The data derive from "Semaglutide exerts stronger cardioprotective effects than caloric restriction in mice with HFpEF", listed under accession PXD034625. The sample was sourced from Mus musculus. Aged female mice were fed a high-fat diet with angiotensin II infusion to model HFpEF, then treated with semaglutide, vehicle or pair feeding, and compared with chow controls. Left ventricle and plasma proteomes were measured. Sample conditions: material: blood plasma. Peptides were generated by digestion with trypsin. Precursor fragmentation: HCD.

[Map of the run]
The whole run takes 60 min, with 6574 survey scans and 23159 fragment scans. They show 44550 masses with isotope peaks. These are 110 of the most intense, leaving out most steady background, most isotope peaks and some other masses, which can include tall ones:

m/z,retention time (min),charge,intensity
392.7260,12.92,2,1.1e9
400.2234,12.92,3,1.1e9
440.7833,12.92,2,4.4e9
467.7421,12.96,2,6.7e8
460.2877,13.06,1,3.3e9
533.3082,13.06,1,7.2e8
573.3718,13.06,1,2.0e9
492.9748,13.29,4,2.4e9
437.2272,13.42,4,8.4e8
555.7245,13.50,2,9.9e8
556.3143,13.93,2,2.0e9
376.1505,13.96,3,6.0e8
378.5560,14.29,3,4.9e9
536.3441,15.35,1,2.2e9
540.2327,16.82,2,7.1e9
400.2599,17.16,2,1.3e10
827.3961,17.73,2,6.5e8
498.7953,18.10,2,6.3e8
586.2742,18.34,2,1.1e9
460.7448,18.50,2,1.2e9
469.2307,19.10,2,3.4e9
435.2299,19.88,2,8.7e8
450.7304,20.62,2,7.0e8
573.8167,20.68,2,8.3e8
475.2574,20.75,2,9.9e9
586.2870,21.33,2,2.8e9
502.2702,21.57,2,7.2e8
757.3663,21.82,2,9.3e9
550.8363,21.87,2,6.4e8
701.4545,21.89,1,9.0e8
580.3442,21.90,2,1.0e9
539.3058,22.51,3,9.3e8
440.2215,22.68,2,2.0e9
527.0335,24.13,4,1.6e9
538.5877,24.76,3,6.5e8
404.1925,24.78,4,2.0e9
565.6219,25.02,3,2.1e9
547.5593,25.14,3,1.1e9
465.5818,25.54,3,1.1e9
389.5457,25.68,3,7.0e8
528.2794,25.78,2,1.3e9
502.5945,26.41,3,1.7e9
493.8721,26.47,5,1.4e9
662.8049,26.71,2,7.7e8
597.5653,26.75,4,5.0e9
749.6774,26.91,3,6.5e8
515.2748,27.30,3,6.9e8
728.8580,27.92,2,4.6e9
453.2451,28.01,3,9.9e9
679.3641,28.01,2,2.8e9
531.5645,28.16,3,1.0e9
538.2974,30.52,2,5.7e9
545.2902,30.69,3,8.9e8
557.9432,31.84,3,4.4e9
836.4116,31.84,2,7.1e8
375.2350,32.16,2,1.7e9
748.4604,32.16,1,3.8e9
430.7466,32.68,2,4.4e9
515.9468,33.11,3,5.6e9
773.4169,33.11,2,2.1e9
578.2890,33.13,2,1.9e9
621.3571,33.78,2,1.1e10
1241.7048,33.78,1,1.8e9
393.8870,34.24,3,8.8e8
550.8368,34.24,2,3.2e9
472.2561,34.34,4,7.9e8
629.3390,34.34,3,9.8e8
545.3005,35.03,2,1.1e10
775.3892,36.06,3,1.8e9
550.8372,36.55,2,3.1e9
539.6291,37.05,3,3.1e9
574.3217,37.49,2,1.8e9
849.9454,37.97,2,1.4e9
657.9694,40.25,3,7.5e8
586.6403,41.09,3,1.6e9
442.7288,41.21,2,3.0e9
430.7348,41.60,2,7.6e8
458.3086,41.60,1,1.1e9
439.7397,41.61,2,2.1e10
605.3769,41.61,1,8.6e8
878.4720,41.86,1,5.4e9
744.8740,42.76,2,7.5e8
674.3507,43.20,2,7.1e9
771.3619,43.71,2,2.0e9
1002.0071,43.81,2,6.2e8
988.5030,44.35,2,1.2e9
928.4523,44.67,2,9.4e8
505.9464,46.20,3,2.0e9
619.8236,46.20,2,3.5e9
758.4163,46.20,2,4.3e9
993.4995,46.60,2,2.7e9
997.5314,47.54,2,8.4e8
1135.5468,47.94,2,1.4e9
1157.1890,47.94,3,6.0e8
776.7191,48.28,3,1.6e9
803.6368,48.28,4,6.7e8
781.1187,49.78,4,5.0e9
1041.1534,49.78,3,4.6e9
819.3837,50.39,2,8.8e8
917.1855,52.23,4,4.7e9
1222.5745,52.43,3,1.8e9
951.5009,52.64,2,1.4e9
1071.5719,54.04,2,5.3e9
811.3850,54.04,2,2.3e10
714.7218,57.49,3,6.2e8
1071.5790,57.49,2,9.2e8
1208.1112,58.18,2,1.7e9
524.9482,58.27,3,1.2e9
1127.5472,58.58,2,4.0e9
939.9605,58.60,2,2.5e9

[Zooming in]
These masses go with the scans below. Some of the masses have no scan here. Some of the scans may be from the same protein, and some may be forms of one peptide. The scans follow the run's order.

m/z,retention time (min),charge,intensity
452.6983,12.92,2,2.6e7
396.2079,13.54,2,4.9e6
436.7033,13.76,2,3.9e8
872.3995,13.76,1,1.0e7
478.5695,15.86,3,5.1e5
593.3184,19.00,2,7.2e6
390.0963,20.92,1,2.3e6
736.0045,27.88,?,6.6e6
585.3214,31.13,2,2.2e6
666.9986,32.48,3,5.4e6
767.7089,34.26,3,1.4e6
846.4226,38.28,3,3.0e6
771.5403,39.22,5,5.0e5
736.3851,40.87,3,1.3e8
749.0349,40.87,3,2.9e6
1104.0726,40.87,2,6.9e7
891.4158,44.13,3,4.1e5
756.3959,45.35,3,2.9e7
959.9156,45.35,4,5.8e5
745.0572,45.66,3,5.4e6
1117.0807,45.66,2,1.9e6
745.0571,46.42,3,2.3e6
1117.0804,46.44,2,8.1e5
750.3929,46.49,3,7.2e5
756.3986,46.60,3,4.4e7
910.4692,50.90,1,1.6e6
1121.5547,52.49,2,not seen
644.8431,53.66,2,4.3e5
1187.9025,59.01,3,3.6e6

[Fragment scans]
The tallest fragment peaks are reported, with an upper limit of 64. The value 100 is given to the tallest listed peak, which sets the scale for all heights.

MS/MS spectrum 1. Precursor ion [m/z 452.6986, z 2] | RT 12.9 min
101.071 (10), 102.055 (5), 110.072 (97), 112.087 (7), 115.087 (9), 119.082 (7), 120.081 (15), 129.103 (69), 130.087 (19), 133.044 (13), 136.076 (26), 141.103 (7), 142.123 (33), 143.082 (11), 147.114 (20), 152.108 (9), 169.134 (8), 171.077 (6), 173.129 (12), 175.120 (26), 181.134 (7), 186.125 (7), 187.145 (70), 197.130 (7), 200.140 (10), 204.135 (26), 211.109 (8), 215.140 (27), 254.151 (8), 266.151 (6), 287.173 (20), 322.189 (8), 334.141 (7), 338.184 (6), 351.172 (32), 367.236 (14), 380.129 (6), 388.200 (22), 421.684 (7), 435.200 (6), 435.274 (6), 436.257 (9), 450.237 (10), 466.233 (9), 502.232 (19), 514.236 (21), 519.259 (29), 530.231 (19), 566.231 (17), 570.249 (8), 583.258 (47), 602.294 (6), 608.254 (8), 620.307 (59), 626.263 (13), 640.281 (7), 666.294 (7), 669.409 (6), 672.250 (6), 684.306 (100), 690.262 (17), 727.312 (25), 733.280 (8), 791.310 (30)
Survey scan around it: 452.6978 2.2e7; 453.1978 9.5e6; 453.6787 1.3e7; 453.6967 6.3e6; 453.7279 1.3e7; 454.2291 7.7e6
Top hit: ITC(cam)YM(diox)GK, probability 90%
Marked peaks: 129.103 (y1-H2O), 130.087 (y1-NH3), 133.044 (Imm-C(cam)), 136.076 (Imm-Y), 147.114 (y1), 186.125 (y2-H2O), 187.145 (a2), 197.130 (b2-H2O), 204.135 (y2), 215.140 (b2), 530.231 (y4), 690.262 (y5), 791.310 (y6)

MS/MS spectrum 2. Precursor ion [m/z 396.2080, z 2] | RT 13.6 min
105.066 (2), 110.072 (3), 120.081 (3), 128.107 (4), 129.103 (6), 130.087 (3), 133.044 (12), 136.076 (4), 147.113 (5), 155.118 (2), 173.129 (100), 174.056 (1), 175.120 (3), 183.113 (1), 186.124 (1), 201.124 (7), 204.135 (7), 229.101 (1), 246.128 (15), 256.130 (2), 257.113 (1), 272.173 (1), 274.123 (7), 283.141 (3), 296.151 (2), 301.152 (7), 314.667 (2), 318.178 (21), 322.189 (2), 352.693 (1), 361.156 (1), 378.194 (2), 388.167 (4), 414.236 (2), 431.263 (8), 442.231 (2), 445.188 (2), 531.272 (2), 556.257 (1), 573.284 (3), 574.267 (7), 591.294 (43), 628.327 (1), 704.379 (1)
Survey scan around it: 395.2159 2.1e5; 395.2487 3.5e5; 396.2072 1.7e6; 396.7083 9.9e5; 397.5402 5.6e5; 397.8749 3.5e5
Top hit: SIC(cam)INGK, probability 99%
Marked peaks: 129.103 (y1-H2O), 130.087 (y1-NH3), 133.044 (Imm-C(cam)), 147.113 (y1), 173.129 (a2), 183.113 (b2-H2O), 186.124 (y2-H2O), 201.124 (b2), 204.135 (y2), 246.128 (int. IC(cam)-CO), 274.123 (int. IC(cam)), 296.151 (y5^2), 301.152 (y3-NH3), 318.178 (y3), 352.693 (y6^2), 361.156 (b3), 388.167 (int. C(cam)IN), 414.236 (y4-NH3), 431.263 (y4), 445.188 (int. C(cam)ING), 574.267 (y5-NH3), 591.294 (y5), 704.379 (y6)

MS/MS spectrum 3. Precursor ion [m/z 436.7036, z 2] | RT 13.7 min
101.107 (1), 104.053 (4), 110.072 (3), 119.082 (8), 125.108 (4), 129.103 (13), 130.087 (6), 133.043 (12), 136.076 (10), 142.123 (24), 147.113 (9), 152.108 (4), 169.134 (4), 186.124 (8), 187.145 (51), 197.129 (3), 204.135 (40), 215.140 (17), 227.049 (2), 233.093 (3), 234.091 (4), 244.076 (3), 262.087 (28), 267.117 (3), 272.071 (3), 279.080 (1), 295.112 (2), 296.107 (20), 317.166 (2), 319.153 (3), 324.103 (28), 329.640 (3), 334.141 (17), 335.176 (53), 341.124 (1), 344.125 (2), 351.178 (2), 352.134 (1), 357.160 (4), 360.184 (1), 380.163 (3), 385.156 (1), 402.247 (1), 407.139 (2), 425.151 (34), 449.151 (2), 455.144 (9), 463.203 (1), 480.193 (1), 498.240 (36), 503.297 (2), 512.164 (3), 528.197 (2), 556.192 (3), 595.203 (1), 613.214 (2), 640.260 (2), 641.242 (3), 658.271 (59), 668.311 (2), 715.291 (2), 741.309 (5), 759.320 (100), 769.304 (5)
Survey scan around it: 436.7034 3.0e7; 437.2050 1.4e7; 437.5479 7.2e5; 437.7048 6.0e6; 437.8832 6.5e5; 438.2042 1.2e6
Compared with scan 1, the neutral mass is about 31.99 Da lighter. The peaks in common include that scan's b2, y1 and y2. Shifted by that mass: that scan's y4 to 498.240, y5 to 658.271, y6 to 759.320.
Top hit: ITC(cam)YMGK, probability 99%
Marked peaks: 101.107 (Imm-K), 104.053 (Imm-M), 129.103 (y1-H2O), 130.087 (y1-NH3), 133.043 (Imm-C(cam)), 136.076 (Imm-Y), 147.113 (y1), 186.124 (y2-H2O), 187.145 (a2), 197.129 (b2-H2O), 204.135 (y2), 215.140 (b2), 234.091 (int. TC(cam)-CO), 244.076 (int. TC(cam)-H2O), 262.087 (int. TC(cam)), 267.117 (int. YM-CO), 295.112 (int. YM), 296.107 (int. C(cam)Y-CO), 317.166 (y3-H2O), 324.103 (int. C(cam)Y), 329.640 (y5^2), 335.176 (y3), 352.134 (int. YMG), 357.160 (b3-H2O), 380.163 (y6^2), 407.139 (int. TC(cam)Y-H2O), 425.151 (int. TC(cam)Y), 455.144 (int. C(cam)YM), 498.240 (y4), 512.164 (int. C(cam)YMG), 556.192 (int. TC(cam)YM), 641.242 (y5-NH3), 658.271 (y5), 741.309 (y6-H2O), 759.320 (y6)

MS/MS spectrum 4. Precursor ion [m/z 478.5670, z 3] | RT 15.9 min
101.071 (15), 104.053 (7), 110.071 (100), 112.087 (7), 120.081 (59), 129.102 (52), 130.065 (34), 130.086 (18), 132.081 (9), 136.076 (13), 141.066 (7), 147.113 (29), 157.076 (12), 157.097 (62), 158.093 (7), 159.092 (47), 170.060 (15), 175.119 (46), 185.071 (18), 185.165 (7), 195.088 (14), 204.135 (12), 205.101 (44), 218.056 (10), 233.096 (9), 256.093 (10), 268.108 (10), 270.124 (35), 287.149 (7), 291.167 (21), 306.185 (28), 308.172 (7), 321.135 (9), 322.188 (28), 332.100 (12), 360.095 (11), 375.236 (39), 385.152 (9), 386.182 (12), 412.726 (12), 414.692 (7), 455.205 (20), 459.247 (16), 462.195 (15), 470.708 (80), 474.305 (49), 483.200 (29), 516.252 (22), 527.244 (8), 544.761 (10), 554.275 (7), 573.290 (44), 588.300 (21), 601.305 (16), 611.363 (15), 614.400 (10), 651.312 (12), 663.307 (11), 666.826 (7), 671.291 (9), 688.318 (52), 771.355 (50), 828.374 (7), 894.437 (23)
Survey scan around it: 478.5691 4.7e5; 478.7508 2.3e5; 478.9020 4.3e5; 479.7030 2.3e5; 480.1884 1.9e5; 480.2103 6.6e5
Top hit: TMIGHGSVSC(cam)ISGK, probability 99%
Marked peaks: 104.053 (Imm-M), 110.071 (Imm-H), 129.102 (y1-H2O), 130.086 (y1-NH3), 147.113 (y1), 204.135 (y2), 205.101 (a2), 233.096 (b2), 291.167 (y3), 308.172 (int. IGH), 516.252 (y10^2), 544.761 (y11^2), 601.305 (y12^2), 651.312 (y6), 666.826 (y13^2), 894.437 (y9)

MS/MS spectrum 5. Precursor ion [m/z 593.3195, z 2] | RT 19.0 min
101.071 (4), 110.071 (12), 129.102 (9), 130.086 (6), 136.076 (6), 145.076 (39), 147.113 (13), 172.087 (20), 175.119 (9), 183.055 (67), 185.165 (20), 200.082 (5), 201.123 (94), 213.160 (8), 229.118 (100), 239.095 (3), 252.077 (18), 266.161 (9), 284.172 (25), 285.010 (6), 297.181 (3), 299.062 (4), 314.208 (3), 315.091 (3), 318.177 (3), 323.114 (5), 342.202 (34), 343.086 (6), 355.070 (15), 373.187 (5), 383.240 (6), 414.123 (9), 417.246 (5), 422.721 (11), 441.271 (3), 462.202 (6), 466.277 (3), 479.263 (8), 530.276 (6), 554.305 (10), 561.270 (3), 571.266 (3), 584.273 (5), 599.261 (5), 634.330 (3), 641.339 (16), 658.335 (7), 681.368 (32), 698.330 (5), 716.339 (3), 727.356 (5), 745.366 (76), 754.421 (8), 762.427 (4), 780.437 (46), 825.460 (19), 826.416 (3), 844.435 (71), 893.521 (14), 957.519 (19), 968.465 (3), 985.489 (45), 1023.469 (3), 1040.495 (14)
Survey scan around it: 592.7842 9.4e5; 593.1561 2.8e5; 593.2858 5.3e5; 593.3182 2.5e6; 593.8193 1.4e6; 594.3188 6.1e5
Top hit: DLIVSQM(ox)VHK, probability 99%
Marked peaks: 101.071 (Imm-Q), 110.071 (Imm-H), 129.102 (y1-H2O), 130.086 (y1-NH3), 147.113 (y1), 185.165 (int. IV-CO), 201.123 (a2), 213.160 (int. IV), 229.118 (b2), 266.161 (y2-H2O), 284.172 (y2), 314.208 (a3), 342.202 (b3), 373.187 (y6^2), 383.240 (y3), 422.721 (y7^2), 441.271 (b4), 462.202 (int. VSQM(ox)), 466.277 (y4-CH4SO), 479.263 (y8^2), 530.276 (y4), 658.335 (y5), 681.368 (y6-CH4SO), 727.356 (y6-H2O), 745.366 (y6), 780.437 (y7-CH4SO), 826.416 (y7-H2O), 844.435 (y7), 893.521 (y8-CH4SO), 957.519 (y8)

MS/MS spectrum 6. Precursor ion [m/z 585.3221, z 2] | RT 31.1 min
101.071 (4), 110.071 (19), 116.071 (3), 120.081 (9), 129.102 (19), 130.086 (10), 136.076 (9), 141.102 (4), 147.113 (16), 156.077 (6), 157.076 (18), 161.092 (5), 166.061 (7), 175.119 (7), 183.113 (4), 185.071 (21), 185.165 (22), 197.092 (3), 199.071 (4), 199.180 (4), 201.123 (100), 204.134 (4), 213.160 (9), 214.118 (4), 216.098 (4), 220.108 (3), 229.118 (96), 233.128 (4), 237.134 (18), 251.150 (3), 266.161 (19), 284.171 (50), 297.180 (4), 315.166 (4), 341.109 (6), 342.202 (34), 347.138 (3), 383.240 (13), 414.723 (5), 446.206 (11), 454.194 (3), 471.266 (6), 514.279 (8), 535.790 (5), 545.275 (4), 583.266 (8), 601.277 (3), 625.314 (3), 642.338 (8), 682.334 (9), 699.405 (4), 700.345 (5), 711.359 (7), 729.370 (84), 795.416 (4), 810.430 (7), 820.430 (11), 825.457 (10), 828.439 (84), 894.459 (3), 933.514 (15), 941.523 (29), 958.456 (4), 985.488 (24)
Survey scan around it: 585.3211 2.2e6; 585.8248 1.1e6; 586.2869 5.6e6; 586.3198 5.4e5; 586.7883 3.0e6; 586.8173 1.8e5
Against scan 5, the neutral mass is about 15.99 Da lighter. Recurring here: scan 5's b2, b3, y1, y2 and y3. Moved by the same mass, divided by the ion's charge: that scan's y4 to 514.279, y5 to 642.338, y6 to 729.370, y7 to 828.439, y7^2 to 414.723.
Top hit: DLIVSQMVHK, probability 99%
Marked peaks: 101.071 (Imm-Q), 110.071 (Imm-H), 129.102 (y1-H2O), 130.086 (y1-NH3), 147.113 (y1), 185.165 (int. IV-CO), 201.123 (a2), 213.160 (int. IV), 216.098 (int. SQ), 229.118 (b2), 237.134 (int. VH), 266.161 (y2-H2O), 284.171 (y2), 315.166 (int. VSQ), 342.202 (b3), 347.138 (int. SQM), 383.240 (y3), 414.723 (y7^2), 446.206 (int. VSQM), 471.266 (y8^2), 514.279 (y4), 625.314 (y5-NH3), 642.338 (y5), 711.359 (y6-H2O), 729.370 (y6), 810.430 (y7-H2O), 828.439 (y7), 941.523 (y8)

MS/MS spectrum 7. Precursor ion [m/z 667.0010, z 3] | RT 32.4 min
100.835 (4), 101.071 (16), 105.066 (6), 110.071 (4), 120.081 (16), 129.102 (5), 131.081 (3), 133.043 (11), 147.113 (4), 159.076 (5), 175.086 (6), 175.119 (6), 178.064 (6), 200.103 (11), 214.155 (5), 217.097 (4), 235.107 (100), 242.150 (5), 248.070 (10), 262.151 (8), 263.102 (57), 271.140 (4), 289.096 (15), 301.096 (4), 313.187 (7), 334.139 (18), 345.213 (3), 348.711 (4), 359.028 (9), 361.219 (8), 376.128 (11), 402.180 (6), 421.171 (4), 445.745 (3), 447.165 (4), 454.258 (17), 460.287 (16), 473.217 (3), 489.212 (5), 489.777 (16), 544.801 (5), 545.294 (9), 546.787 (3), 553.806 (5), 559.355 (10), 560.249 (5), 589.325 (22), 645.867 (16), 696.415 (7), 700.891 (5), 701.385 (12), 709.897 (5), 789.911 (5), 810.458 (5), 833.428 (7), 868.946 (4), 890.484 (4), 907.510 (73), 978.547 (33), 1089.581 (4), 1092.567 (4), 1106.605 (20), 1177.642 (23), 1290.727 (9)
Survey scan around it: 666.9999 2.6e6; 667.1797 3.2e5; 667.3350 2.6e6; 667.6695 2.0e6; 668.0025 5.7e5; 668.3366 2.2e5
Top hit: DFASC(cam)QLAQAPNHVVVSR, probability 75%
Marked peaks: 101.071 (Imm-Q), 110.071 (Imm-H), 120.081 (Imm-F), 131.081 (int. AS-CO), 133.043 (Imm-C(cam)), 159.076 (int. AS), 175.119 (y1), 200.103 (int. AQ), 214.155 (int. QL-CO), 235.107 (a2), 242.150 (int. QL), 248.070 (int. SC(cam)), 262.151 (y2), 263.102 (b2), 271.140 (int. AQA), 289.096 (int. C(cam)Q), 313.187 (int. QLA), 334.139 (b3), 348.711 (y6^2), 361.219 (y3), 376.128 (int. SC(cam)Q), 402.180 (int. C(cam)QL), 421.171 (b4), 445.745 (y8-NH3^2), 447.165 (int. ASC(cam)Q), 454.258 (y8^2), 460.287 (y4), 473.217 (int. C(cam)QLA), 489.212 (int. SC(cam)QL), 489.777 (y9^2), 544.801 (y10-H2O^2), 545.294 (y10-NH3^2), 553.806 (y10^2), 559.355 (y5), 589.325 (y11^2), 645.867 (y12^2), 696.415 (y6), 700.891 (y13-H2O^2), 701.385 (y13-NH3^2), 709.897 (y13^2), 789.911 (y14^2), 810.458 (y7), 833.428 (y15^2), 868.946 (y16^2), 890.484 (y8-NH3), 907.510 (y8), 978.547 (y9), 1089.581 (y10-NH3), 1106.605 (y10), 1177.642 (y11), 1290.727 (y12)

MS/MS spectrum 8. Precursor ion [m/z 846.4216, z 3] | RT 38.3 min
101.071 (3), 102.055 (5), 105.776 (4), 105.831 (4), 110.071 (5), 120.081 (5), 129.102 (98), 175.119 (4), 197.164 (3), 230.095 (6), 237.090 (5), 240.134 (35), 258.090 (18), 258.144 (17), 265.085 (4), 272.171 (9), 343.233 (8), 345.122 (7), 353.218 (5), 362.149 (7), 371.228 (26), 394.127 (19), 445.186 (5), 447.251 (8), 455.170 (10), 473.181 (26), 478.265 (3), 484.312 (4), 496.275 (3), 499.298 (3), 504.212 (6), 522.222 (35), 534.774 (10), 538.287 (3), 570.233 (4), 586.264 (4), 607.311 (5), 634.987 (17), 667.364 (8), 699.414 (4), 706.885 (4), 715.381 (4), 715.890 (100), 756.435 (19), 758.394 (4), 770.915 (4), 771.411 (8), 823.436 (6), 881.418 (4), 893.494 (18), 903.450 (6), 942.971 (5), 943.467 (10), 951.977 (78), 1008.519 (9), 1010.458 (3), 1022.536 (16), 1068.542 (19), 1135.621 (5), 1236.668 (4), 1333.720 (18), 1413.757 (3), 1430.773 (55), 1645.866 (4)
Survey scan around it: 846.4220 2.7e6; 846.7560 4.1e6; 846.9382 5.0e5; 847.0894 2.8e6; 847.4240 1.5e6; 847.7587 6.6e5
Top hit: C(triox)IEKIPC(cam)SQPPTIEHGSINLPR, probability 85%
Marked peaks: 101.071 (Imm-Q), 102.055 (Imm-E), 110.071 (Imm-H), 175.119 (y1), 230.095 (int. PC(cam)-CO), 237.090 (a2), 240.134 (int. EK-H2O), 258.090 (int. PC(cam)), 258.144 (int. EK), 265.085 (b2), 272.171 (y2), 345.122 (int. PC(cam)S), 353.218 (int. IEK-H2O), 371.228 (int. IEK), 394.127 (b3), 447.251 (y8^2), 473.181 (int. PC(cam)SQ), 484.312 (int. IEKI), 499.298 (y4), 504.212 (b4-H2O), 522.222 (b4), 538.287 (int. PPTIE), 570.233 (int. PC(cam)SQP), 667.364 (y12^2), 699.414 (y6), 706.885 (y13-H2O^2), 715.381 (y19^3), 715.890 (y13^2), 756.435 (y7), 758.394 (y20^3), 770.915 (y14-H2O^2), 771.411 (y14-NH3^2), 823.436 (y15^2), 893.494 (y8), 903.450 (y16^2), 942.971 (y17-H2O^2), 943.467 (y17-NH3^2), 951.977 (y17^2), 1008.519 (y18^2), 1022.536 (y9), 1135.621 (y10), 1236.668 (y11), 1333.720 (y12), 1413.757 (y13-NH3), 1430.773 (y13), 1645.866 (y15)

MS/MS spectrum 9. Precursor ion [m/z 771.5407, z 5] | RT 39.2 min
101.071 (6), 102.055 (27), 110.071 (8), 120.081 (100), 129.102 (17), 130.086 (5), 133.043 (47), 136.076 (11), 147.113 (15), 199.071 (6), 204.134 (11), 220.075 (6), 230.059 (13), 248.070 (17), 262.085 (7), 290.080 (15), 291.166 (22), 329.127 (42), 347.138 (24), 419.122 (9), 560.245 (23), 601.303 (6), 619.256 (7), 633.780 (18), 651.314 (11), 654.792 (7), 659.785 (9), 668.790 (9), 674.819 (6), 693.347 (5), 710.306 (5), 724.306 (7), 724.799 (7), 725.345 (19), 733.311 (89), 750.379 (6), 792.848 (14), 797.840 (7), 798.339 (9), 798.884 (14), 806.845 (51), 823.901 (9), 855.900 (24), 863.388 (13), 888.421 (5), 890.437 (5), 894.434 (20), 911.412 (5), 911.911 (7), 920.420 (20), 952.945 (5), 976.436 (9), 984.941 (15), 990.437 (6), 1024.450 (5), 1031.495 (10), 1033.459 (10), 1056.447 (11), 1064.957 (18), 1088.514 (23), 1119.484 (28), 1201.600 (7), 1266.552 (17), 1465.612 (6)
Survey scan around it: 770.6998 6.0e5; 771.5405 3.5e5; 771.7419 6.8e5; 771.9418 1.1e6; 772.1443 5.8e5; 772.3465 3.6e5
Relative to scan 4, the neutral mass is about 2419.99 Da heavier. Recurring here: that scan's y1, y2, y3, y6, y9 and y12^2.
Top hit: C(cam)SVPPYHHGDSVEFIC(cam)EENFTM(ox)IGHGSVSC(cam)ISGK, probability 99%
Marked peaks: 102.055 (Imm-E), 110.071 (Imm-H), 120.081 (Imm-F), 129.102 (y1-H2O), 130.086 (y1-NH3), 133.043 (a1), 136.076 (Imm-Y), 147.113 (y1), 204.134 (y2), 220.075 (a2), 230.059 (b2-H2O), 248.070 (b2), 262.085 (int. C(cam)E-CO), 290.080 (int. C(cam)E), 291.166 (y3), 329.127 (b3-H2O), 347.138 (b3), 419.122 (int. C(cam)EE), 601.303 (y12^2), 619.256 (b11^2), 651.314 (y6), 659.785 (b12-H2O^2), 668.790 (b12^2), 674.819 (y13^2), 693.347 (y14-CH4SO^2), 710.306 (y19^3), 724.306 (b13-H2O^2), 725.345 (y14^2), 733.311 (b13^2), 750.379 (y7), 797.840 (b14-H2O^2), 798.339 (b14-H2O^2 isotope), 798.884 (y15^2), 806.845 (b14^2), 823.901 (y16-CH4SO^2), 855.900 (y16^2), 863.388 (b15^2), 888.421 (y17-CH4SO^2), 894.434 (y9), 911.412 (y17-H2O^2), 911.911 (y17-NH3^2), 920.420 (y17^2), 952.945 (y18-CH4SO^2), 976.436 (y18-NH3^2), 984.941 (y18^2), 1031.495 (y10), 1056.447 (y19-NH3^2), 1064.957 (y19^2), 1088.514 (y11), 1201.600 (y12), 1465.612 (b13)

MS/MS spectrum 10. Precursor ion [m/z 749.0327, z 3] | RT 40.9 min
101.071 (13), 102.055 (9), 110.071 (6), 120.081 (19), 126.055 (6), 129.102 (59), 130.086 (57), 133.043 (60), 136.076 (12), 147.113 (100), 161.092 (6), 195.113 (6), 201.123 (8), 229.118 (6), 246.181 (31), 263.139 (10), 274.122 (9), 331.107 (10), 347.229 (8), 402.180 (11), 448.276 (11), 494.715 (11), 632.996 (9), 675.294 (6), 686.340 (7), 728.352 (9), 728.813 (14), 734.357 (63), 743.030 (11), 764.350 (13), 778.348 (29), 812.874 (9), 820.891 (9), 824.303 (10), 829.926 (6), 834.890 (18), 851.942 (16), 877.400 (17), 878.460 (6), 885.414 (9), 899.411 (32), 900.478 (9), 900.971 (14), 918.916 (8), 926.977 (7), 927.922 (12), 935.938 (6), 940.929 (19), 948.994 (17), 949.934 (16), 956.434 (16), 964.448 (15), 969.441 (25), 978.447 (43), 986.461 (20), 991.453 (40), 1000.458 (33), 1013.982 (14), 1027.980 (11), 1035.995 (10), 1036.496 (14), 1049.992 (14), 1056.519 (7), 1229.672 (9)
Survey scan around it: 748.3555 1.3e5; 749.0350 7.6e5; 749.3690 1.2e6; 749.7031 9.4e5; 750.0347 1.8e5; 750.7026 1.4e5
Top hit: TSC(cam)PPPPQIPNTQVIETTVK and a calcium ion in place of two protons (+37.947 Da), position not fixed by the fragments, probability 40%
Marked peaks: 101.071 (Imm-Q), 129.102 (y1-H2O), 130.086 (y1-NH3), 133.043 (Imm-C(cam)), 147.113 (y1), 161.092 (a2), 246.181 (y2), 331.107 (b3-H2O), 347.229 (y3), 448.276 (y4), 632.996 (y17^3), 686.340 (y18^3), 728.352 (y6), 743.030 (parent-H2O^3), 851.942 (y15^2), 900.478 (y16^2), 948.994 (y17^2), 1056.519 (y9)

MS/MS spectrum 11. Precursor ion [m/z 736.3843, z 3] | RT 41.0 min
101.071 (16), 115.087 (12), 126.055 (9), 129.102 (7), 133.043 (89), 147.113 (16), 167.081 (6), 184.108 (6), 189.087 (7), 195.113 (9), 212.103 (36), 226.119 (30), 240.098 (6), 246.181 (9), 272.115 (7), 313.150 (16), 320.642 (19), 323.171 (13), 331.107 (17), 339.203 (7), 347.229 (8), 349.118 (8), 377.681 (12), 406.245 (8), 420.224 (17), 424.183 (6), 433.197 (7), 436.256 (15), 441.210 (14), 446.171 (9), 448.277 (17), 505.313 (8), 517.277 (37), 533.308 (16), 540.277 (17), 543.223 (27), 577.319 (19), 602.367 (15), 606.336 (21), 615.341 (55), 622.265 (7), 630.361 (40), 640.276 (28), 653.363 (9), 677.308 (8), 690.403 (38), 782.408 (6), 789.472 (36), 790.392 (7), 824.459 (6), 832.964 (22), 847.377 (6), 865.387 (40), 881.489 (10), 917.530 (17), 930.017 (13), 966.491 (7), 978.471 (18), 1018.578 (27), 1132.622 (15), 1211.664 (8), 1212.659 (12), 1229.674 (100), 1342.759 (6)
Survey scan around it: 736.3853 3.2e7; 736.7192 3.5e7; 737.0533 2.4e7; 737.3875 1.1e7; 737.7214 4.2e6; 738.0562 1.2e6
Top hit: TSC(cam)PPPPQIPNTQVIETTVK, probability 99%
Marked peaks: 101.071 (Imm-Q), 129.102 (y1-H2O), 133.043 (Imm-C(cam)), 147.113 (y1), 184.108 (int. PN-CO), 189.087 (b2), 195.113 (int. PP), 212.103 (int. PN), 226.119 (int. PQ), 246.181 (y2), 313.150 (int. PNT), 323.171 (int. PPQ), 331.107 (b3-H2O), 339.203 (int. PQI), 347.229 (y3), 349.118 (b3), 420.224 (int. PPPQ), 436.256 (int. PPQI), 441.210 (int. PNTQ), 446.171 (b4), 448.277 (y4), 517.277 (int. PPPPQ), 533.308 (int. PPPQI), 540.277 (int. PNTQV), 543.223 (b5), 577.319 (y5), 606.336 (y11-H2O^2), 615.341 (y11^2), 622.265 (b6-H2O), 630.361 (int. PPPPQI), 640.276 (b6), 653.363 (int. PNTQVI), 690.403 (y6), 789.472 (y7), 824.459 (y15-NH3^2), 832.964 (y15^2), 847.377 (b8-H2O), 865.387 (b8), 881.489 (y16^2), 917.530 (y8), 930.017 (y17^2), 978.471 (b9), 1018.578 (y9), 1132.622 (y10), 1211.664 (y11-H2O), 1212.659 (y11-H2O isotope), 1229.674 (y11), 1342.759 (y12)

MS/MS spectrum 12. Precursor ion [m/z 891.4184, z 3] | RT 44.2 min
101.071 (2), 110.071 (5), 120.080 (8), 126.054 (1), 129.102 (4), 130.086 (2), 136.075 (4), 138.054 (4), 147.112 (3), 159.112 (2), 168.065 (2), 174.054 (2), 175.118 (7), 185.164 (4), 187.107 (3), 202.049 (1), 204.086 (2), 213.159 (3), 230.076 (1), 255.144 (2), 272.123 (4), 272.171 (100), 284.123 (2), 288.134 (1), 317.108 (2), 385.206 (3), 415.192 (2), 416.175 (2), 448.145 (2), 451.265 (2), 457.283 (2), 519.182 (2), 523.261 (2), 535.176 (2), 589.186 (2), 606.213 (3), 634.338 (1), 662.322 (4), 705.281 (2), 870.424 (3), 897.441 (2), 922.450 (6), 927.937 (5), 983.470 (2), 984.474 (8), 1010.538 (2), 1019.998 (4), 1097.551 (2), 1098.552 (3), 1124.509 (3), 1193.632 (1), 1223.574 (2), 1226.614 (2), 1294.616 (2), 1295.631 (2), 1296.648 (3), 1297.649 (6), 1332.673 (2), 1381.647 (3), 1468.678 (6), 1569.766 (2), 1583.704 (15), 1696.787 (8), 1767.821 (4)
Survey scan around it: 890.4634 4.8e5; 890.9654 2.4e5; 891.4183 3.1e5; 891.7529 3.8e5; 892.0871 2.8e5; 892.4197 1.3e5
Top hit: VSDNW(diox)AIDSSAVSDWNVGRPPDPR, probability 40%
Marked peaks: 159.112 (a2), 175.118 (y1), 187.107 (b2), 230.076 (int. DN), 255.144 (y2-NH3), 272.171 (y2), 284.123 (b3-H2O), 317.108 (int. SDN), 416.175 (b4), 448.145 (int. DNW(diox)), 519.182 (int. DNW(diox)A), 535.176 (int. SDNW(diox)), 705.281 (b6), 870.424 (y16^2), 927.937 (y17^2), 984.474 (y18^2), 1019.998 (y19^2)

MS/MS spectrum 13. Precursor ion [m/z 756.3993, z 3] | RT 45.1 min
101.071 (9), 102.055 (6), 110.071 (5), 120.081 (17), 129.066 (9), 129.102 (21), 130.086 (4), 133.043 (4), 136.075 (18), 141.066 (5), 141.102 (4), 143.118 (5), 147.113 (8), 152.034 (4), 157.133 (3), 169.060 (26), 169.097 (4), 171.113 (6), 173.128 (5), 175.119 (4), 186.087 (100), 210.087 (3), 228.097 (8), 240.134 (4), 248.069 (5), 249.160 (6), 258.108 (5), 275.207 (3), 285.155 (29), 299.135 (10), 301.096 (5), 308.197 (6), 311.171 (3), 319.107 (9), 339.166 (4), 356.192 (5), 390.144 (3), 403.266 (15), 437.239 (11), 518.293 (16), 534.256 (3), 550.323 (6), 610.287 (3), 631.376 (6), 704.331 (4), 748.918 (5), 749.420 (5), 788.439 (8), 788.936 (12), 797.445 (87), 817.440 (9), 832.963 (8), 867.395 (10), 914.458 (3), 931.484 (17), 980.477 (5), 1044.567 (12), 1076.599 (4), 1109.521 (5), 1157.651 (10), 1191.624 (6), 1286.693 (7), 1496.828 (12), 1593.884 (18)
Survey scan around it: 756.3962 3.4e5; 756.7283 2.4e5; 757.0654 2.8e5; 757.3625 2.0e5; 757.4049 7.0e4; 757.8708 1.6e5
Top hit: GQVASC(cam)APPLEILNGEIN(deam)GAKK, probability 90%
Marked peaks: 101.071 (Imm-Q), 102.055 (Imm-E), 129.066 (int. GA), 129.102 (y1-H2O), 130.086 (y1-NH3), 133.043 (Imm-C(cam)), 141.102 (int. AP-CO), 143.118 (int. VA-CO), 147.113 (y1), 169.060 (b2-NH3), 169.097 (int. AP), 171.113 (int. VA), 186.087 (b2), 248.069 (int. SC(cam)), 275.207 (y2), 285.155 (b3), 301.096 (int. ASC(cam)-H2O), 308.197 (int. PPL), 319.107 (int. ASC(cam)), 339.166 (b4-NH3), 356.192 (b4), 390.144 (int. ASC(cam)A), 403.266 (y4), 437.239 (int. PPLE), 518.293 (y5), 550.323 (int. PPLEI), 631.376 (y6), 748.918 (y14^2), 749.420 (y14^2 isotope), 788.439 (y15-H2O^2), 788.936 (y15-NH3^2), 797.445 (y15^2), 817.440 (y8), 832.963 (y16^2), 914.458 (y9-NH3), 931.484 (y9), 1044.567 (y10), 1157.651 (y11), 1286.693 (y12), 1496.828 (y14), 1593.884 (y15)

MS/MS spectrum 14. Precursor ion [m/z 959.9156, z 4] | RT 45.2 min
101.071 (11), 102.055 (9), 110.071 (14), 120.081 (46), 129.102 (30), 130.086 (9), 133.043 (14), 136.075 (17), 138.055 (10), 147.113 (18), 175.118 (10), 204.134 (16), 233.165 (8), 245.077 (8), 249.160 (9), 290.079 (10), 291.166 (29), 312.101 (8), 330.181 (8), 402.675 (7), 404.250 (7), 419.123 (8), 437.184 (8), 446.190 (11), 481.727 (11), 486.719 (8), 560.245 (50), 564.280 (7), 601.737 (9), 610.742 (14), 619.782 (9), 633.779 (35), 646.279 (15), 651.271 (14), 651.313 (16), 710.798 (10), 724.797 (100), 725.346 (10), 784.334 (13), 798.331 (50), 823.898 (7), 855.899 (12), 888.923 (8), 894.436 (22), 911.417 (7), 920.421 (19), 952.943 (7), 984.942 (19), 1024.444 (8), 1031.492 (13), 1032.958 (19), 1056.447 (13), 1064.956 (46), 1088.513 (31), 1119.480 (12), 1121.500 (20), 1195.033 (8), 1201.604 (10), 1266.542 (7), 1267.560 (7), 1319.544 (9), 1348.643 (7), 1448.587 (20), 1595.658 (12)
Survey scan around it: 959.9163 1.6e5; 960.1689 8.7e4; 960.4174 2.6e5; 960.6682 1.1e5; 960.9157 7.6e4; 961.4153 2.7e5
Compared with scan 9, this peptide measures about 17.03 Da lighter. Recurring here: scan 9's y10, y11, y12, y14^2, y16^2, y17^2, y18^2 and y19^2. Moved by the same mass, divided by the ion's charge: scan 9's b11^2 to 610.742, b13 to 1448.587, b13^2 to 724.797, b14^2 to 798.331.
Top hit: C(pyrocam)SVPPYHHGDSVEFIC(cam)EENFTM(ox)IGHGSVSC(cam)ISGK, probability 70%
Marked peaks: 102.055 (Imm-E), 110.071 (Imm-H), 120.081 (Imm-F), 129.102 (y1-H2O), 130.086 (y1-NH3), 133.043 (Imm-C(cam)), 136.075 (Imm-Y), 147.113 (y1), 204.134 (y2), 290.079 (int. C(cam)E), 291.166 (y3), 312.101 (b3-H2O), 404.250 (y4), 419.123 (int. C(cam)EE), 564.280 (y5), 601.737 (b11-H2O^2), 610.742 (b11^2), 651.271 (b12-H2O^2), 651.313 (y6), 724.797 (b13^2), 725.346 (y14^2), 798.331 (b14^2), 823.898 (y16-CH4SO^2), 855.899 (y16^2), 894.436 (y9), 911.417 (y17-H2O^2), 920.421 (y17^2), 952.943 (y18-CH4SO^2), 984.942 (y18^2), 1031.492 (y10), 1032.958 (y19-CH4SO^2), 1056.447 (y19-NH3^2), 1064.956 (y19^2), 1088.513 (y11), 1121.500 (y20^2), 1195.033 (y21^2), 1201.604 (y12), 1319.544 (b12), 1348.643 (y13), 1448.587 (b13), 1595.658 (b14)

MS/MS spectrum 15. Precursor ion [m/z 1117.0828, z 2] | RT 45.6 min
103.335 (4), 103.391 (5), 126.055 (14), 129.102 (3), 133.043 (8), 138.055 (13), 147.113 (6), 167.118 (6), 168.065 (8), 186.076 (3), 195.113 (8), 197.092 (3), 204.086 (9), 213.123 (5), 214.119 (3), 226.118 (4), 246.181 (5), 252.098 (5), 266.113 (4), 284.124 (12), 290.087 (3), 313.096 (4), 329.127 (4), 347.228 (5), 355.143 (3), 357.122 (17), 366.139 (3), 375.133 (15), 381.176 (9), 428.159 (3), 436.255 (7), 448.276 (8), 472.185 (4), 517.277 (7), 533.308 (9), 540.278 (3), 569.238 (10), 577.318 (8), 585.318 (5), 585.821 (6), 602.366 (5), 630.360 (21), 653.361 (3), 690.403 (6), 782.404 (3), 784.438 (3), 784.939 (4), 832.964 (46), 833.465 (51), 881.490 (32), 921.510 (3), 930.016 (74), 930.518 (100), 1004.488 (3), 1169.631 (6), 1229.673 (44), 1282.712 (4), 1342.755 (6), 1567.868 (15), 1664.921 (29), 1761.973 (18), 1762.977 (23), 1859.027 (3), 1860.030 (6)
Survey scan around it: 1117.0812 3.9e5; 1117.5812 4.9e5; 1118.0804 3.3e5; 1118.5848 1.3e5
Compared with scan 11, this peptide measures about 26.02 Da heavier. Recurring here: that scan's y4, y5, y6, y11, y12, y15^2, y16^2 and y17^2. Shifted by that mass: that scan's b3 to 375.133, b4 to 472.185, b5 to 569.238, b9 to 1004.488.
Top hit: (+26)-TSC(cam)PPPPQIPNTQVIETTVK, probability 80%
Marked peaks: 129.102 (y1-H2O), 133.043 (Imm-C(cam)), 147.113 (y1), 167.118 (int. PP-CO), 195.113 (int. PP), 197.092 (b2-H2O), 226.118 (int. PQ), 246.181 (y2), 347.228 (y3), 355.143 (int. C(cam)PP), 357.122 (b3-H2O), 375.133 (b3), 436.255 (int. PPQI), 448.276 (y4), 472.185 (b4), 517.277 (int. PPPPQ), 533.308 (int. PPPQI), 540.278 (int. PNTQV), 569.238 (b5), 577.318 (y5), 630.360 (int. PPPPQI), 653.361 (int. PNTQVI), 690.403 (y6), 784.438 (y14^2), 784.939 (y14^2 isotope), 832.964 (y15^2), 833.465 (y15^2 isotope), 881.490 (y16^2), 921.510 (y17-NH3^2), 930.016 (y17^2), 930.518 (y17^2 isotope), 1004.488 (b9), 1229.673 (y11), 1342.755 (y12), 1567.868 (y14), 1664.921 (y15), 1761.973 (y16), 1762.977 (y16 isotope), 1859.027 (y17), 1860.030 (y17 isotope)

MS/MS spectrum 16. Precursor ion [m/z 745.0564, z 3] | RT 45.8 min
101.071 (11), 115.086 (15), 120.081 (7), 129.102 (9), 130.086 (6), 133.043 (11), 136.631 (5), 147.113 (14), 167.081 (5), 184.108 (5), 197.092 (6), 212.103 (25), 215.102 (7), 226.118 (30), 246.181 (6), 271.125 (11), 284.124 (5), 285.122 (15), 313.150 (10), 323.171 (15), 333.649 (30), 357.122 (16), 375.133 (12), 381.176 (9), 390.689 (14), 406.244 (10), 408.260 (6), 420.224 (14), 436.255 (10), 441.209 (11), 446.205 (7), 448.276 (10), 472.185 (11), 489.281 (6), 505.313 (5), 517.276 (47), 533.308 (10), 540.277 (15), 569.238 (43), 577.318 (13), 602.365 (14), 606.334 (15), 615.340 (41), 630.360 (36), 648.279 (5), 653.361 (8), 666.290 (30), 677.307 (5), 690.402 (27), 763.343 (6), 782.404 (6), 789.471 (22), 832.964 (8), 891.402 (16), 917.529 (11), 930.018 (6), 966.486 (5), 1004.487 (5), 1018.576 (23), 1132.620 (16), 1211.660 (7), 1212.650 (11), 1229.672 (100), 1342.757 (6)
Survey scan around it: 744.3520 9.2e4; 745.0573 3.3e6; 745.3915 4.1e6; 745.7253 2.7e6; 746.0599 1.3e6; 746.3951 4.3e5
Relative to scan 11, this peptide measures about 26.02 Da heavier. Recurring here: that scan's y8, y9, y10, y11, y11^2, y12, y15^2 and y17^2. Shifted by that mass: scan 11's b2 to 215.102, b3 to 375.133, b4 to 472.185, b5 to 569.238, b6 to 666.290.
Top hit: (+26)-TSC(cam)PPPPQIPNTQVIETTVK, probability 85%
Marked peaks: 101.071 (Imm-Q), 129.102 (y1-H2O), 130.086 (y1-NH3), 133.043 (Imm-C(cam)), 147.113 (y1), 184.108 (int. PN-CO), 197.092 (b2-H2O), 212.103 (int. PN), 215.102 (b2), 226.118 (int. PQ), 246.181 (y2), 313.150 (int. PNT), 323.171 (int. PPQ), 357.122 (b3-H2O), 375.133 (b3), 420.224 (int. PPPQ), 436.255 (int. PPQI), 441.209 (int. PNTQ), 448.276 (y4), 472.185 (b4), 517.276 (int. PPPPQ), 533.308 (int. PPPQI), 540.277 (int. PNTQV), 569.238 (b5), 577.318 (y5), 606.334 (y11-H2O^2), 615.340 (y11^2), 630.360 (int. PPPPQI), 648.279 (b6-H2O), 653.361 (int. PNTQVI), 666.290 (b6), 690.402 (y6), 763.343 (b7), 789.471 (y7), 832.964 (y15^2), 891.402 (b8), 917.529 (y8), 930.018 (y17^2), 1004.487 (b9), 1018.576 (y9), 1132.620 (y10), 1211.660 (y11-H2O), 1212.650 (y11-NH3), 1229.672 (y11), 1342.757 (y12)

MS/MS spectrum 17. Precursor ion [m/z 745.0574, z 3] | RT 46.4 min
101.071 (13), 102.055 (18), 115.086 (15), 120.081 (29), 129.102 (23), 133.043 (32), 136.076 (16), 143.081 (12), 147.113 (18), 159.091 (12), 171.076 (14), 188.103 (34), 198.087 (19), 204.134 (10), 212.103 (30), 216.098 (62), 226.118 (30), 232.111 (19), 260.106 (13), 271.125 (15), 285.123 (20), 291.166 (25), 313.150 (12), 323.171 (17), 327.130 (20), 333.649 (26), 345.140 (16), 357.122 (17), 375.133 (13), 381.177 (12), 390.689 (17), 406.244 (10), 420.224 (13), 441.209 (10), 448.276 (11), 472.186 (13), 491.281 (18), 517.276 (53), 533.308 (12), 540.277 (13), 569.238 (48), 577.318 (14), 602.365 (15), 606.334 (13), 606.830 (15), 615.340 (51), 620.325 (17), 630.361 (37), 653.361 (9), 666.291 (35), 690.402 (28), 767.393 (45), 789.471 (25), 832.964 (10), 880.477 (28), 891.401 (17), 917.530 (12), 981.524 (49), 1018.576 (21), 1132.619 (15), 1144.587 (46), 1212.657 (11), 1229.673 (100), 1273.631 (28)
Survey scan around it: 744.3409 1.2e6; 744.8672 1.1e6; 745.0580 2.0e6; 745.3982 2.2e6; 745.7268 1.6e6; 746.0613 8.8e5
Same precursor as scan 16. Recurring here: scan 16's y6, y7, y8, y9, y10, y11, y11^2 and y15^2.
Top hit: (+26)-TSC(cam)PPPPQIPNTQVIETTVK, probability 90%
Marked peaks: 101.071 (Imm-Q), 102.055 (Imm-E), 129.102 (y1-H2O), 133.043 (Imm-C(cam)), 147.113 (y1), 313.150 (int. PNT), 323.171 (int. PPQ), 357.122 (b3-H2O), 375.133 (b3), 420.224 (int. PPPQ), 441.209 (int. PNTQ), 448.276 (y4), 472.186 (b4), 517.276 (int. PPPPQ), 533.308 (int. PPPQI), 540.277 (int. PNTQV), 569.238 (b5), 577.318 (y5), 606.334 (y11-H2O^2), 606.830 (y11-NH3^2), 615.340 (y11^2), 630.361 (int. PPPPQI), 653.361 (int. PNTQVI), 666.291 (b6), 690.402 (y6), 789.471 (y7), 832.964 (y15^2), 891.401 (b8), 917.530 (y8), 1018.576 (y9), 1132.619 (y10), 1212.657 (y11-NH3), 1229.673 (y11)

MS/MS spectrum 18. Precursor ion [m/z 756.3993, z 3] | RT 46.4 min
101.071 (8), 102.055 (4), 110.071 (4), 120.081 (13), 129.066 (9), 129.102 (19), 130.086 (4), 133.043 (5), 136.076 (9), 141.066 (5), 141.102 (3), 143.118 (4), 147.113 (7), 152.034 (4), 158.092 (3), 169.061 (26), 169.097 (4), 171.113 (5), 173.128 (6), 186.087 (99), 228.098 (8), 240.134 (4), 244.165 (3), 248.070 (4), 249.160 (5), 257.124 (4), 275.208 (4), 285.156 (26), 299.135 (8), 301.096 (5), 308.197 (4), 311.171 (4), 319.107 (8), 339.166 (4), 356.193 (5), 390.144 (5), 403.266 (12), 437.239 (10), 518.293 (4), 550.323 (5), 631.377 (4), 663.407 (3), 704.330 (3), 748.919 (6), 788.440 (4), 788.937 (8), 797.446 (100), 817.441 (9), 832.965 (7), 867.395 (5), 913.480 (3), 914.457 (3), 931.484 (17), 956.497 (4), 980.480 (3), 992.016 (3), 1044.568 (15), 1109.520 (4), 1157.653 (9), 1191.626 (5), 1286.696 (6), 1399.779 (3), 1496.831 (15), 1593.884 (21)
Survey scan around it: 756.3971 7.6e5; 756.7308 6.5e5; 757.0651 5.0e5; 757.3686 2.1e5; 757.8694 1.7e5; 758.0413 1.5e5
Same precursor as scan 13. Shared peaks include that scan's y10, y11, y12, y14, y14^2, y15, y15^2 and y16^2.
Top hit: GQVASC(cam)APPLEILNGEIN(deam)GAKK, probability 90%
Marked peaks: 101.071 (Imm-Q), 102.055 (Imm-E), 129.066 (int. GA), 129.102 (y1-H2O), 130.086 (y1-NH3), 133.043 (Imm-C(cam)), 141.102 (int. AP-CO), 143.118 (int. VA-CO), 147.113 (y1), 158.092 (a2), 169.061 (b2-NH3), 169.097 (int. AP), 171.113 (int. VA), 186.087 (b2), 248.070 (int. SC(cam)), 275.208 (y2), 285.156 (b3), 301.096 (int. ASC(cam)-H2O), 308.197 (int. PPL), 319.107 (int. ASC(cam)), 339.166 (b4-NH3), 356.193 (b4), 390.144 (int. ASC(cam)A), 403.266 (y4), 437.239 (int. PPLE), 518.293 (y5), 550.323 (int. PPLEI), 631.377 (y6), 663.407 (int. PPLEIL), 748.919 (y14^2), 788.440 (y15-H2O^2), 788.937 (y15-NH3^2), 797.446 (y15^2), 817.441 (y8), 832.965 (y16^2), 913.480 (y9-H2O), 914.457 (y9-NH3), 931.484 (y9), 956.497 (y18^2), 992.016 (y19^2), 1044.568 (y10), 1157.653 (y11), 1286.696 (y12), 1399.779 (y13), 1496.831 (y14), 1593.884 (y15)

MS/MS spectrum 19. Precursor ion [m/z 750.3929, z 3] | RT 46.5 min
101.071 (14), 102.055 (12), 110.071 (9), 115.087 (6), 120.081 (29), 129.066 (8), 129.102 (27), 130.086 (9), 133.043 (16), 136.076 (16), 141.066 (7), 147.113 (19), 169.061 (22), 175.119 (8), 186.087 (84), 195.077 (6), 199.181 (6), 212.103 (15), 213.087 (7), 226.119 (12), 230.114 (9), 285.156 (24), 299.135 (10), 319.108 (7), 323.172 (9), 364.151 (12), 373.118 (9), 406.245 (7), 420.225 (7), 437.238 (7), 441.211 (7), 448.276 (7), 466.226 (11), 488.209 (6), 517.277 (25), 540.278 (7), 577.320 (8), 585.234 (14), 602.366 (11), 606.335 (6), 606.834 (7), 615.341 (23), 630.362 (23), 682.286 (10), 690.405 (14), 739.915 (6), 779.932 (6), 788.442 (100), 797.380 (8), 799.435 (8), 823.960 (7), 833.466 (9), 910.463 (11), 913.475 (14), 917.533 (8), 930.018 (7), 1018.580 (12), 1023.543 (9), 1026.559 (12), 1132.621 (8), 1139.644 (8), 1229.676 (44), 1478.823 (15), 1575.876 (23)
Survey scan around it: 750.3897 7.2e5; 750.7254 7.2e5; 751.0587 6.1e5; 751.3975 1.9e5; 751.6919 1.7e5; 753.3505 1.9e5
Top hit: GQVASC(cam)APPLEILNGEIN(-nh3)GAKK, probability 35%
Marked peaks: 101.071 (Imm-Q), 102.055 (Imm-E), 129.066 (int. GA), 129.102 (y1-H2O), 130.086 (y1-NH3), 133.043 (Imm-C(cam)), 147.113 (y1), 169.061 (b2-NH3), 186.087 (b2), 285.156 (b3), 319.108 (int. ASC(cam)), 437.238 (int. PPLE), 739.915 (y14^2), 779.932 (y15-NH3^2), 788.442 (y15^2), 799.435 (y8), 823.960 (y16^2), 913.475 (y9), 1023.543 (y20-H2O^2), 1026.559 (y10), 1139.644 (y11), 1478.823 (y14), 1575.876 (y15)

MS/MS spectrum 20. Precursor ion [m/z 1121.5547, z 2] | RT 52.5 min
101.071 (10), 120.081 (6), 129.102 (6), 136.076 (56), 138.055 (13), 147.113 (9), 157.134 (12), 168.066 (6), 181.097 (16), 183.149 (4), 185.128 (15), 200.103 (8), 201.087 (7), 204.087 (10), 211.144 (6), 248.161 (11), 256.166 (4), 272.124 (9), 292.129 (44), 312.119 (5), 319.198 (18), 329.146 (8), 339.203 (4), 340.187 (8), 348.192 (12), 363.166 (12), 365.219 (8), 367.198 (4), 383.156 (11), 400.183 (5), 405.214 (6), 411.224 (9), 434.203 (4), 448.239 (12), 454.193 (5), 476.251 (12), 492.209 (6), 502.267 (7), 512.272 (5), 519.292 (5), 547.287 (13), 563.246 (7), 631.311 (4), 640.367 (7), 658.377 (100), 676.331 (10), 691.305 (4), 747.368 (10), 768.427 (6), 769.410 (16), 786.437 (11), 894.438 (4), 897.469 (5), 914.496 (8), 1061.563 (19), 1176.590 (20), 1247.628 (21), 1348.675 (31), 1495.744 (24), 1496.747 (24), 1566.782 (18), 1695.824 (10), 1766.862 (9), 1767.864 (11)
Top hit: ALYQAEAFTADFQQPLEATK, probability 99%
Marked peaks: 101.071 (Imm-Q), 120.081 (Imm-F), 129.102 (y1-H2O), 136.076 (Imm-Y), 147.113 (y1), 157.134 (a2), 183.149 (int. PL-CO), 185.128 (b2), 200.103 (int. QA), 201.087 (int. AE), 211.144 (int. PL), 248.161 (y2), 272.124 (int. AEA), 292.129 (int. YQ), 319.198 (y3), 329.146 (int. QAE), 339.203 (int. QPL), 340.187 (int. PLE), 348.192 (b3), 363.166 (int. YQA), 400.183 (int. QAEA), 405.214 (int. LYQ), 411.224 (int. PLEA), 448.239 (y4), 476.251 (b4), 492.209 (int. YQAE), 512.272 (int. PLEAT), 519.292 (a5), 547.287 (b5), 640.367 (y6-H2O), 658.377 (y6), 676.331 (b6), 747.368 (b7), 768.427 (y7-H2O), 769.410 (y7-NH3), 786.437 (y7), 894.438 (b8), 897.469 (y8-NH3), 914.496 (y8), 1061.563 (y9), 1176.590 (y10), 1247.628 (y11), 1348.675 (y12), 1495.744 (y13), 1496.747 (y13 isotope), 1566.782 (y14), 1695.824 (y15), 1766.862 (y16), 1767.864 (y16 isotope)

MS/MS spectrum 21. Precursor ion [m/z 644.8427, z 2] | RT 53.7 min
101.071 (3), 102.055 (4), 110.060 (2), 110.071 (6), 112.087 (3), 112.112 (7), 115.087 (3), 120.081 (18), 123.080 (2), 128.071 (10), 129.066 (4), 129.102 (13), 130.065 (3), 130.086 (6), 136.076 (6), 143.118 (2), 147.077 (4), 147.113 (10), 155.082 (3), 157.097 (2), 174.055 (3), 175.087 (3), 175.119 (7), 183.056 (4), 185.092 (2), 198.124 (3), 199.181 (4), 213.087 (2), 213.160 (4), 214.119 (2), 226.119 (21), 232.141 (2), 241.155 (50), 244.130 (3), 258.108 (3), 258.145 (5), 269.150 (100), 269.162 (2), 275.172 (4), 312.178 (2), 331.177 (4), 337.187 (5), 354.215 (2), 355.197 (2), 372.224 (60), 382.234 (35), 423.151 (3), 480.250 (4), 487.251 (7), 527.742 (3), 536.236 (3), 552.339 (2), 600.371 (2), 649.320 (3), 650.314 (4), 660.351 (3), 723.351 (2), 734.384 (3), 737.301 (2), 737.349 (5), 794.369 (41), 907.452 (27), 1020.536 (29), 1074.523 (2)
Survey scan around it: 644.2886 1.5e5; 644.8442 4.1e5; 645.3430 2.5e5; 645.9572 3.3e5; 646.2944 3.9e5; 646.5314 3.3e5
Top hit: (+26)-IELLGSYDPQK, probability 90%
Marked peaks: 101.071 (Imm-Q), 102.055 (Imm-E), 112.112 (a1), 129.102 (y1-H2O), 130.086 (y1-NH3), 136.076 (Imm-Y), 147.113 (y1), 185.092 (int. DP-CO), 198.124 (int. PQ-CO), 213.087 (int. DP), 226.119 (int. PQ), 241.155 (a2), 258.145 (y2-NH3), 269.150 (b2), 275.172 (y2), 354.215 (y3-H2O), 355.197 (y3-NH3), 372.224 (y3), 382.234 (b3), 423.151 (int. GSYD), 487.251 (y4), 552.339 (b5), 650.314 (y5), 737.349 (y6), 794.369 (y7), 907.452 (y8), 1020.536 (y9)

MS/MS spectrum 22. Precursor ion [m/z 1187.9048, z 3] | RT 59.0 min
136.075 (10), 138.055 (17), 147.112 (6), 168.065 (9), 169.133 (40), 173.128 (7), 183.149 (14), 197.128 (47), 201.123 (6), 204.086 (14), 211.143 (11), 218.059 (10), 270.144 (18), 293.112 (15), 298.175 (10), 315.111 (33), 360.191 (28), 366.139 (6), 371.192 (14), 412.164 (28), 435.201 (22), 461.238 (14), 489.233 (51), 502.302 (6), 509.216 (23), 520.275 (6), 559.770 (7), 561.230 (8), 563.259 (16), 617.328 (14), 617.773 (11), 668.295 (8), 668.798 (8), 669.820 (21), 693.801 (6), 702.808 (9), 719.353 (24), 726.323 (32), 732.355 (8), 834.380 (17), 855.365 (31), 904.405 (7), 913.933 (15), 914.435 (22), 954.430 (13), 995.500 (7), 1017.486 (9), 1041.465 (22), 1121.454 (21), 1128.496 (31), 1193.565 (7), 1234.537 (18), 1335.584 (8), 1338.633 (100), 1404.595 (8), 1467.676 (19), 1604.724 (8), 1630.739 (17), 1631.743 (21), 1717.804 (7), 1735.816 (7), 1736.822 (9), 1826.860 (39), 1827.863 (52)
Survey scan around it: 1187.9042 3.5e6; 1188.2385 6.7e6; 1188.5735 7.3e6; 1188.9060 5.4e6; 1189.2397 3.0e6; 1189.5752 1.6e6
Top hit: C(cam)GPPPPIDN(deam)GDITSLSLPVYEPLSSVEYQC(cam)QK, probability 85%
Marked peaks: 136.075 (Imm-Y), 147.112 (y1), 169.133 (int. PV-CO), 173.128 (int. SL-CO), 183.149 (int. PI-CO), 197.128 (int. PV), 201.123 (int. SL), 211.143 (int. PI), 218.059 (b2), 293.112 (int. YE), 298.175 (int. SLP), 315.111 (b3), 360.191 (int. PVY), 412.164 (b4), 435.201 (y3), 489.233 (int. PVYE), 502.302 (int. PPPPI), 509.216 (b5), 520.275 (int. PPPID), 563.259 (y4), 617.328 (int. PPPPID), 669.820 (y11^2), 719.353 (b7), 726.323 (y5), 834.380 (b8), 855.365 (y6), 913.933 (y15^2), 914.435 (y15^2 isotope), 954.430 (y7), 1041.465 (y8), 1121.454 (b11), 1128.496 (y9), 1234.537 (b12), 1335.584 (b13), 1338.633 (y11), 1404.595 (b14-H2O), 1467.676 (y12), 1604.724 (b16-H2O), 1630.739 (y13), 1631.743 (y13 isotope), 1717.804 (b17-H2O), 1735.816 (b17), 1736.822 (b17 isotope), 1826.860 (y15), 1827.863 (y15 isotope)

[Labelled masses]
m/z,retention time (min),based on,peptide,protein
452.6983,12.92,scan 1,ITC(cam)YM(diox)GK,Cfh
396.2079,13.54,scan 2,SIC(cam)INGK,Cfh
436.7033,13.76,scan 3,ITC(cam)YMGK,Cfh
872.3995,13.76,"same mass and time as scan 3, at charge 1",ITC(cam)YMGK,Cfh
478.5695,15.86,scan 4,TMIGHGSVSC(cam)ISGK,Cfh
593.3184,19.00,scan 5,DLIVSQM(ox)VHK,Serpina3c
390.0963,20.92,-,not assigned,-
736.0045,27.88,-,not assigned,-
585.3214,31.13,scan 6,DLIVSQMVHK,Serpina3c
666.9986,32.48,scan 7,DFASC(cam)QLAQAPNHVVVSR (uncertain),-
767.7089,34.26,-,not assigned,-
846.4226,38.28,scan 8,C(triox)IEKIPC(cam)SQPPTIEHGSINLPR,Cfh
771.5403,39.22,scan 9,C(cam)SVPPYHHGDSVEFIC(cam)EENFTM(ox)IGHGSVSC(cam)ISGK,Cfh
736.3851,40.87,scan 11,TSC(cam)PPPPQIPNTQVIETTVK,Cfh
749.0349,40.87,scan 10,TSC(cam)PPPPQIPNTQVIETTVK with a calcium ion in place of two protons (+37.947 Da); the site is not settled (only a guess),"Cfh, if the peptide is right"
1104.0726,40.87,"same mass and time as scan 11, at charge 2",TSC(cam)PPPPQIPNTQVIETTVK,Cfh
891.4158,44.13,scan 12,VSDNW(diox)AIDSSAVSDWNVGRPPDPR (only a guess),"Acp1 (or a close relative), if the peptide is right"
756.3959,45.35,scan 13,GQVASC(cam)APPLEILNGEIN(deam)GAKK,Cfh
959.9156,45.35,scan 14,C(pyrocam)SVPPYHHGDSVEFIC(cam)EENFTM(ox)IGHGSVSC(cam)ISGK (uncertain),"Cfh, if the peptide is right"
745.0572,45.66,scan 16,(+26)-TSC(cam)PPPPQIPNTQVIETTVK,Cfh
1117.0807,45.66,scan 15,(+26)-TSC(cam)PPPPQIPNTQVIETTVK (uncertain),"Cfh, if the peptide is right"
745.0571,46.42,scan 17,(+26)-TSC(cam)PPPPQIPNTQVIETTVK,Cfh
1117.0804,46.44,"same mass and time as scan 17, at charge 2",(+26)-TSC(cam)PPPPQIPNTQVIETTVK,Cfh
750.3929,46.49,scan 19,GQVASC(cam)APPLEILNGEIN(-nh3)GAKK (only a guess),"Cfh, if the peptide is right"
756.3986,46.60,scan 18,GQVASC(cam)APPLEILNGEIN(deam)GAKK,Cfh
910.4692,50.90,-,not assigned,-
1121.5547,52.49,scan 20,ALYQAEAFTADFQQPLEATK,Serpina3c (or a close relative)
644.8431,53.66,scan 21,(+26)-IELLGSYDPQK,Acp1 (or a close relative)
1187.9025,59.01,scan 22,C(cam)GPPPPIDN(deam)GDITSLSLPVYEPLSSVEYQC(cam)QK,Cfh

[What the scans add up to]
- Scans 1, 2, 3, 4, 8, 9, 11, 13, 16, 17, 18 and 22: 8 peptides of Complement factor H (Cfh, P06909). These scans cover residues 624-645, 703-736, 789-795, 806-825, 861-882, 918-924 and 1114-1145 of its 1234 residues. Scans 10, 14, 15 and 19 may belong here too.
- Scans 5, 6 and 20: 2 peptides of Serine protease inhibitor A3C (Serpina3c, P29621). These scans cover residues 157-176 and 349-358 of its 417 residues. 1 of the peptides could also come from a close relative.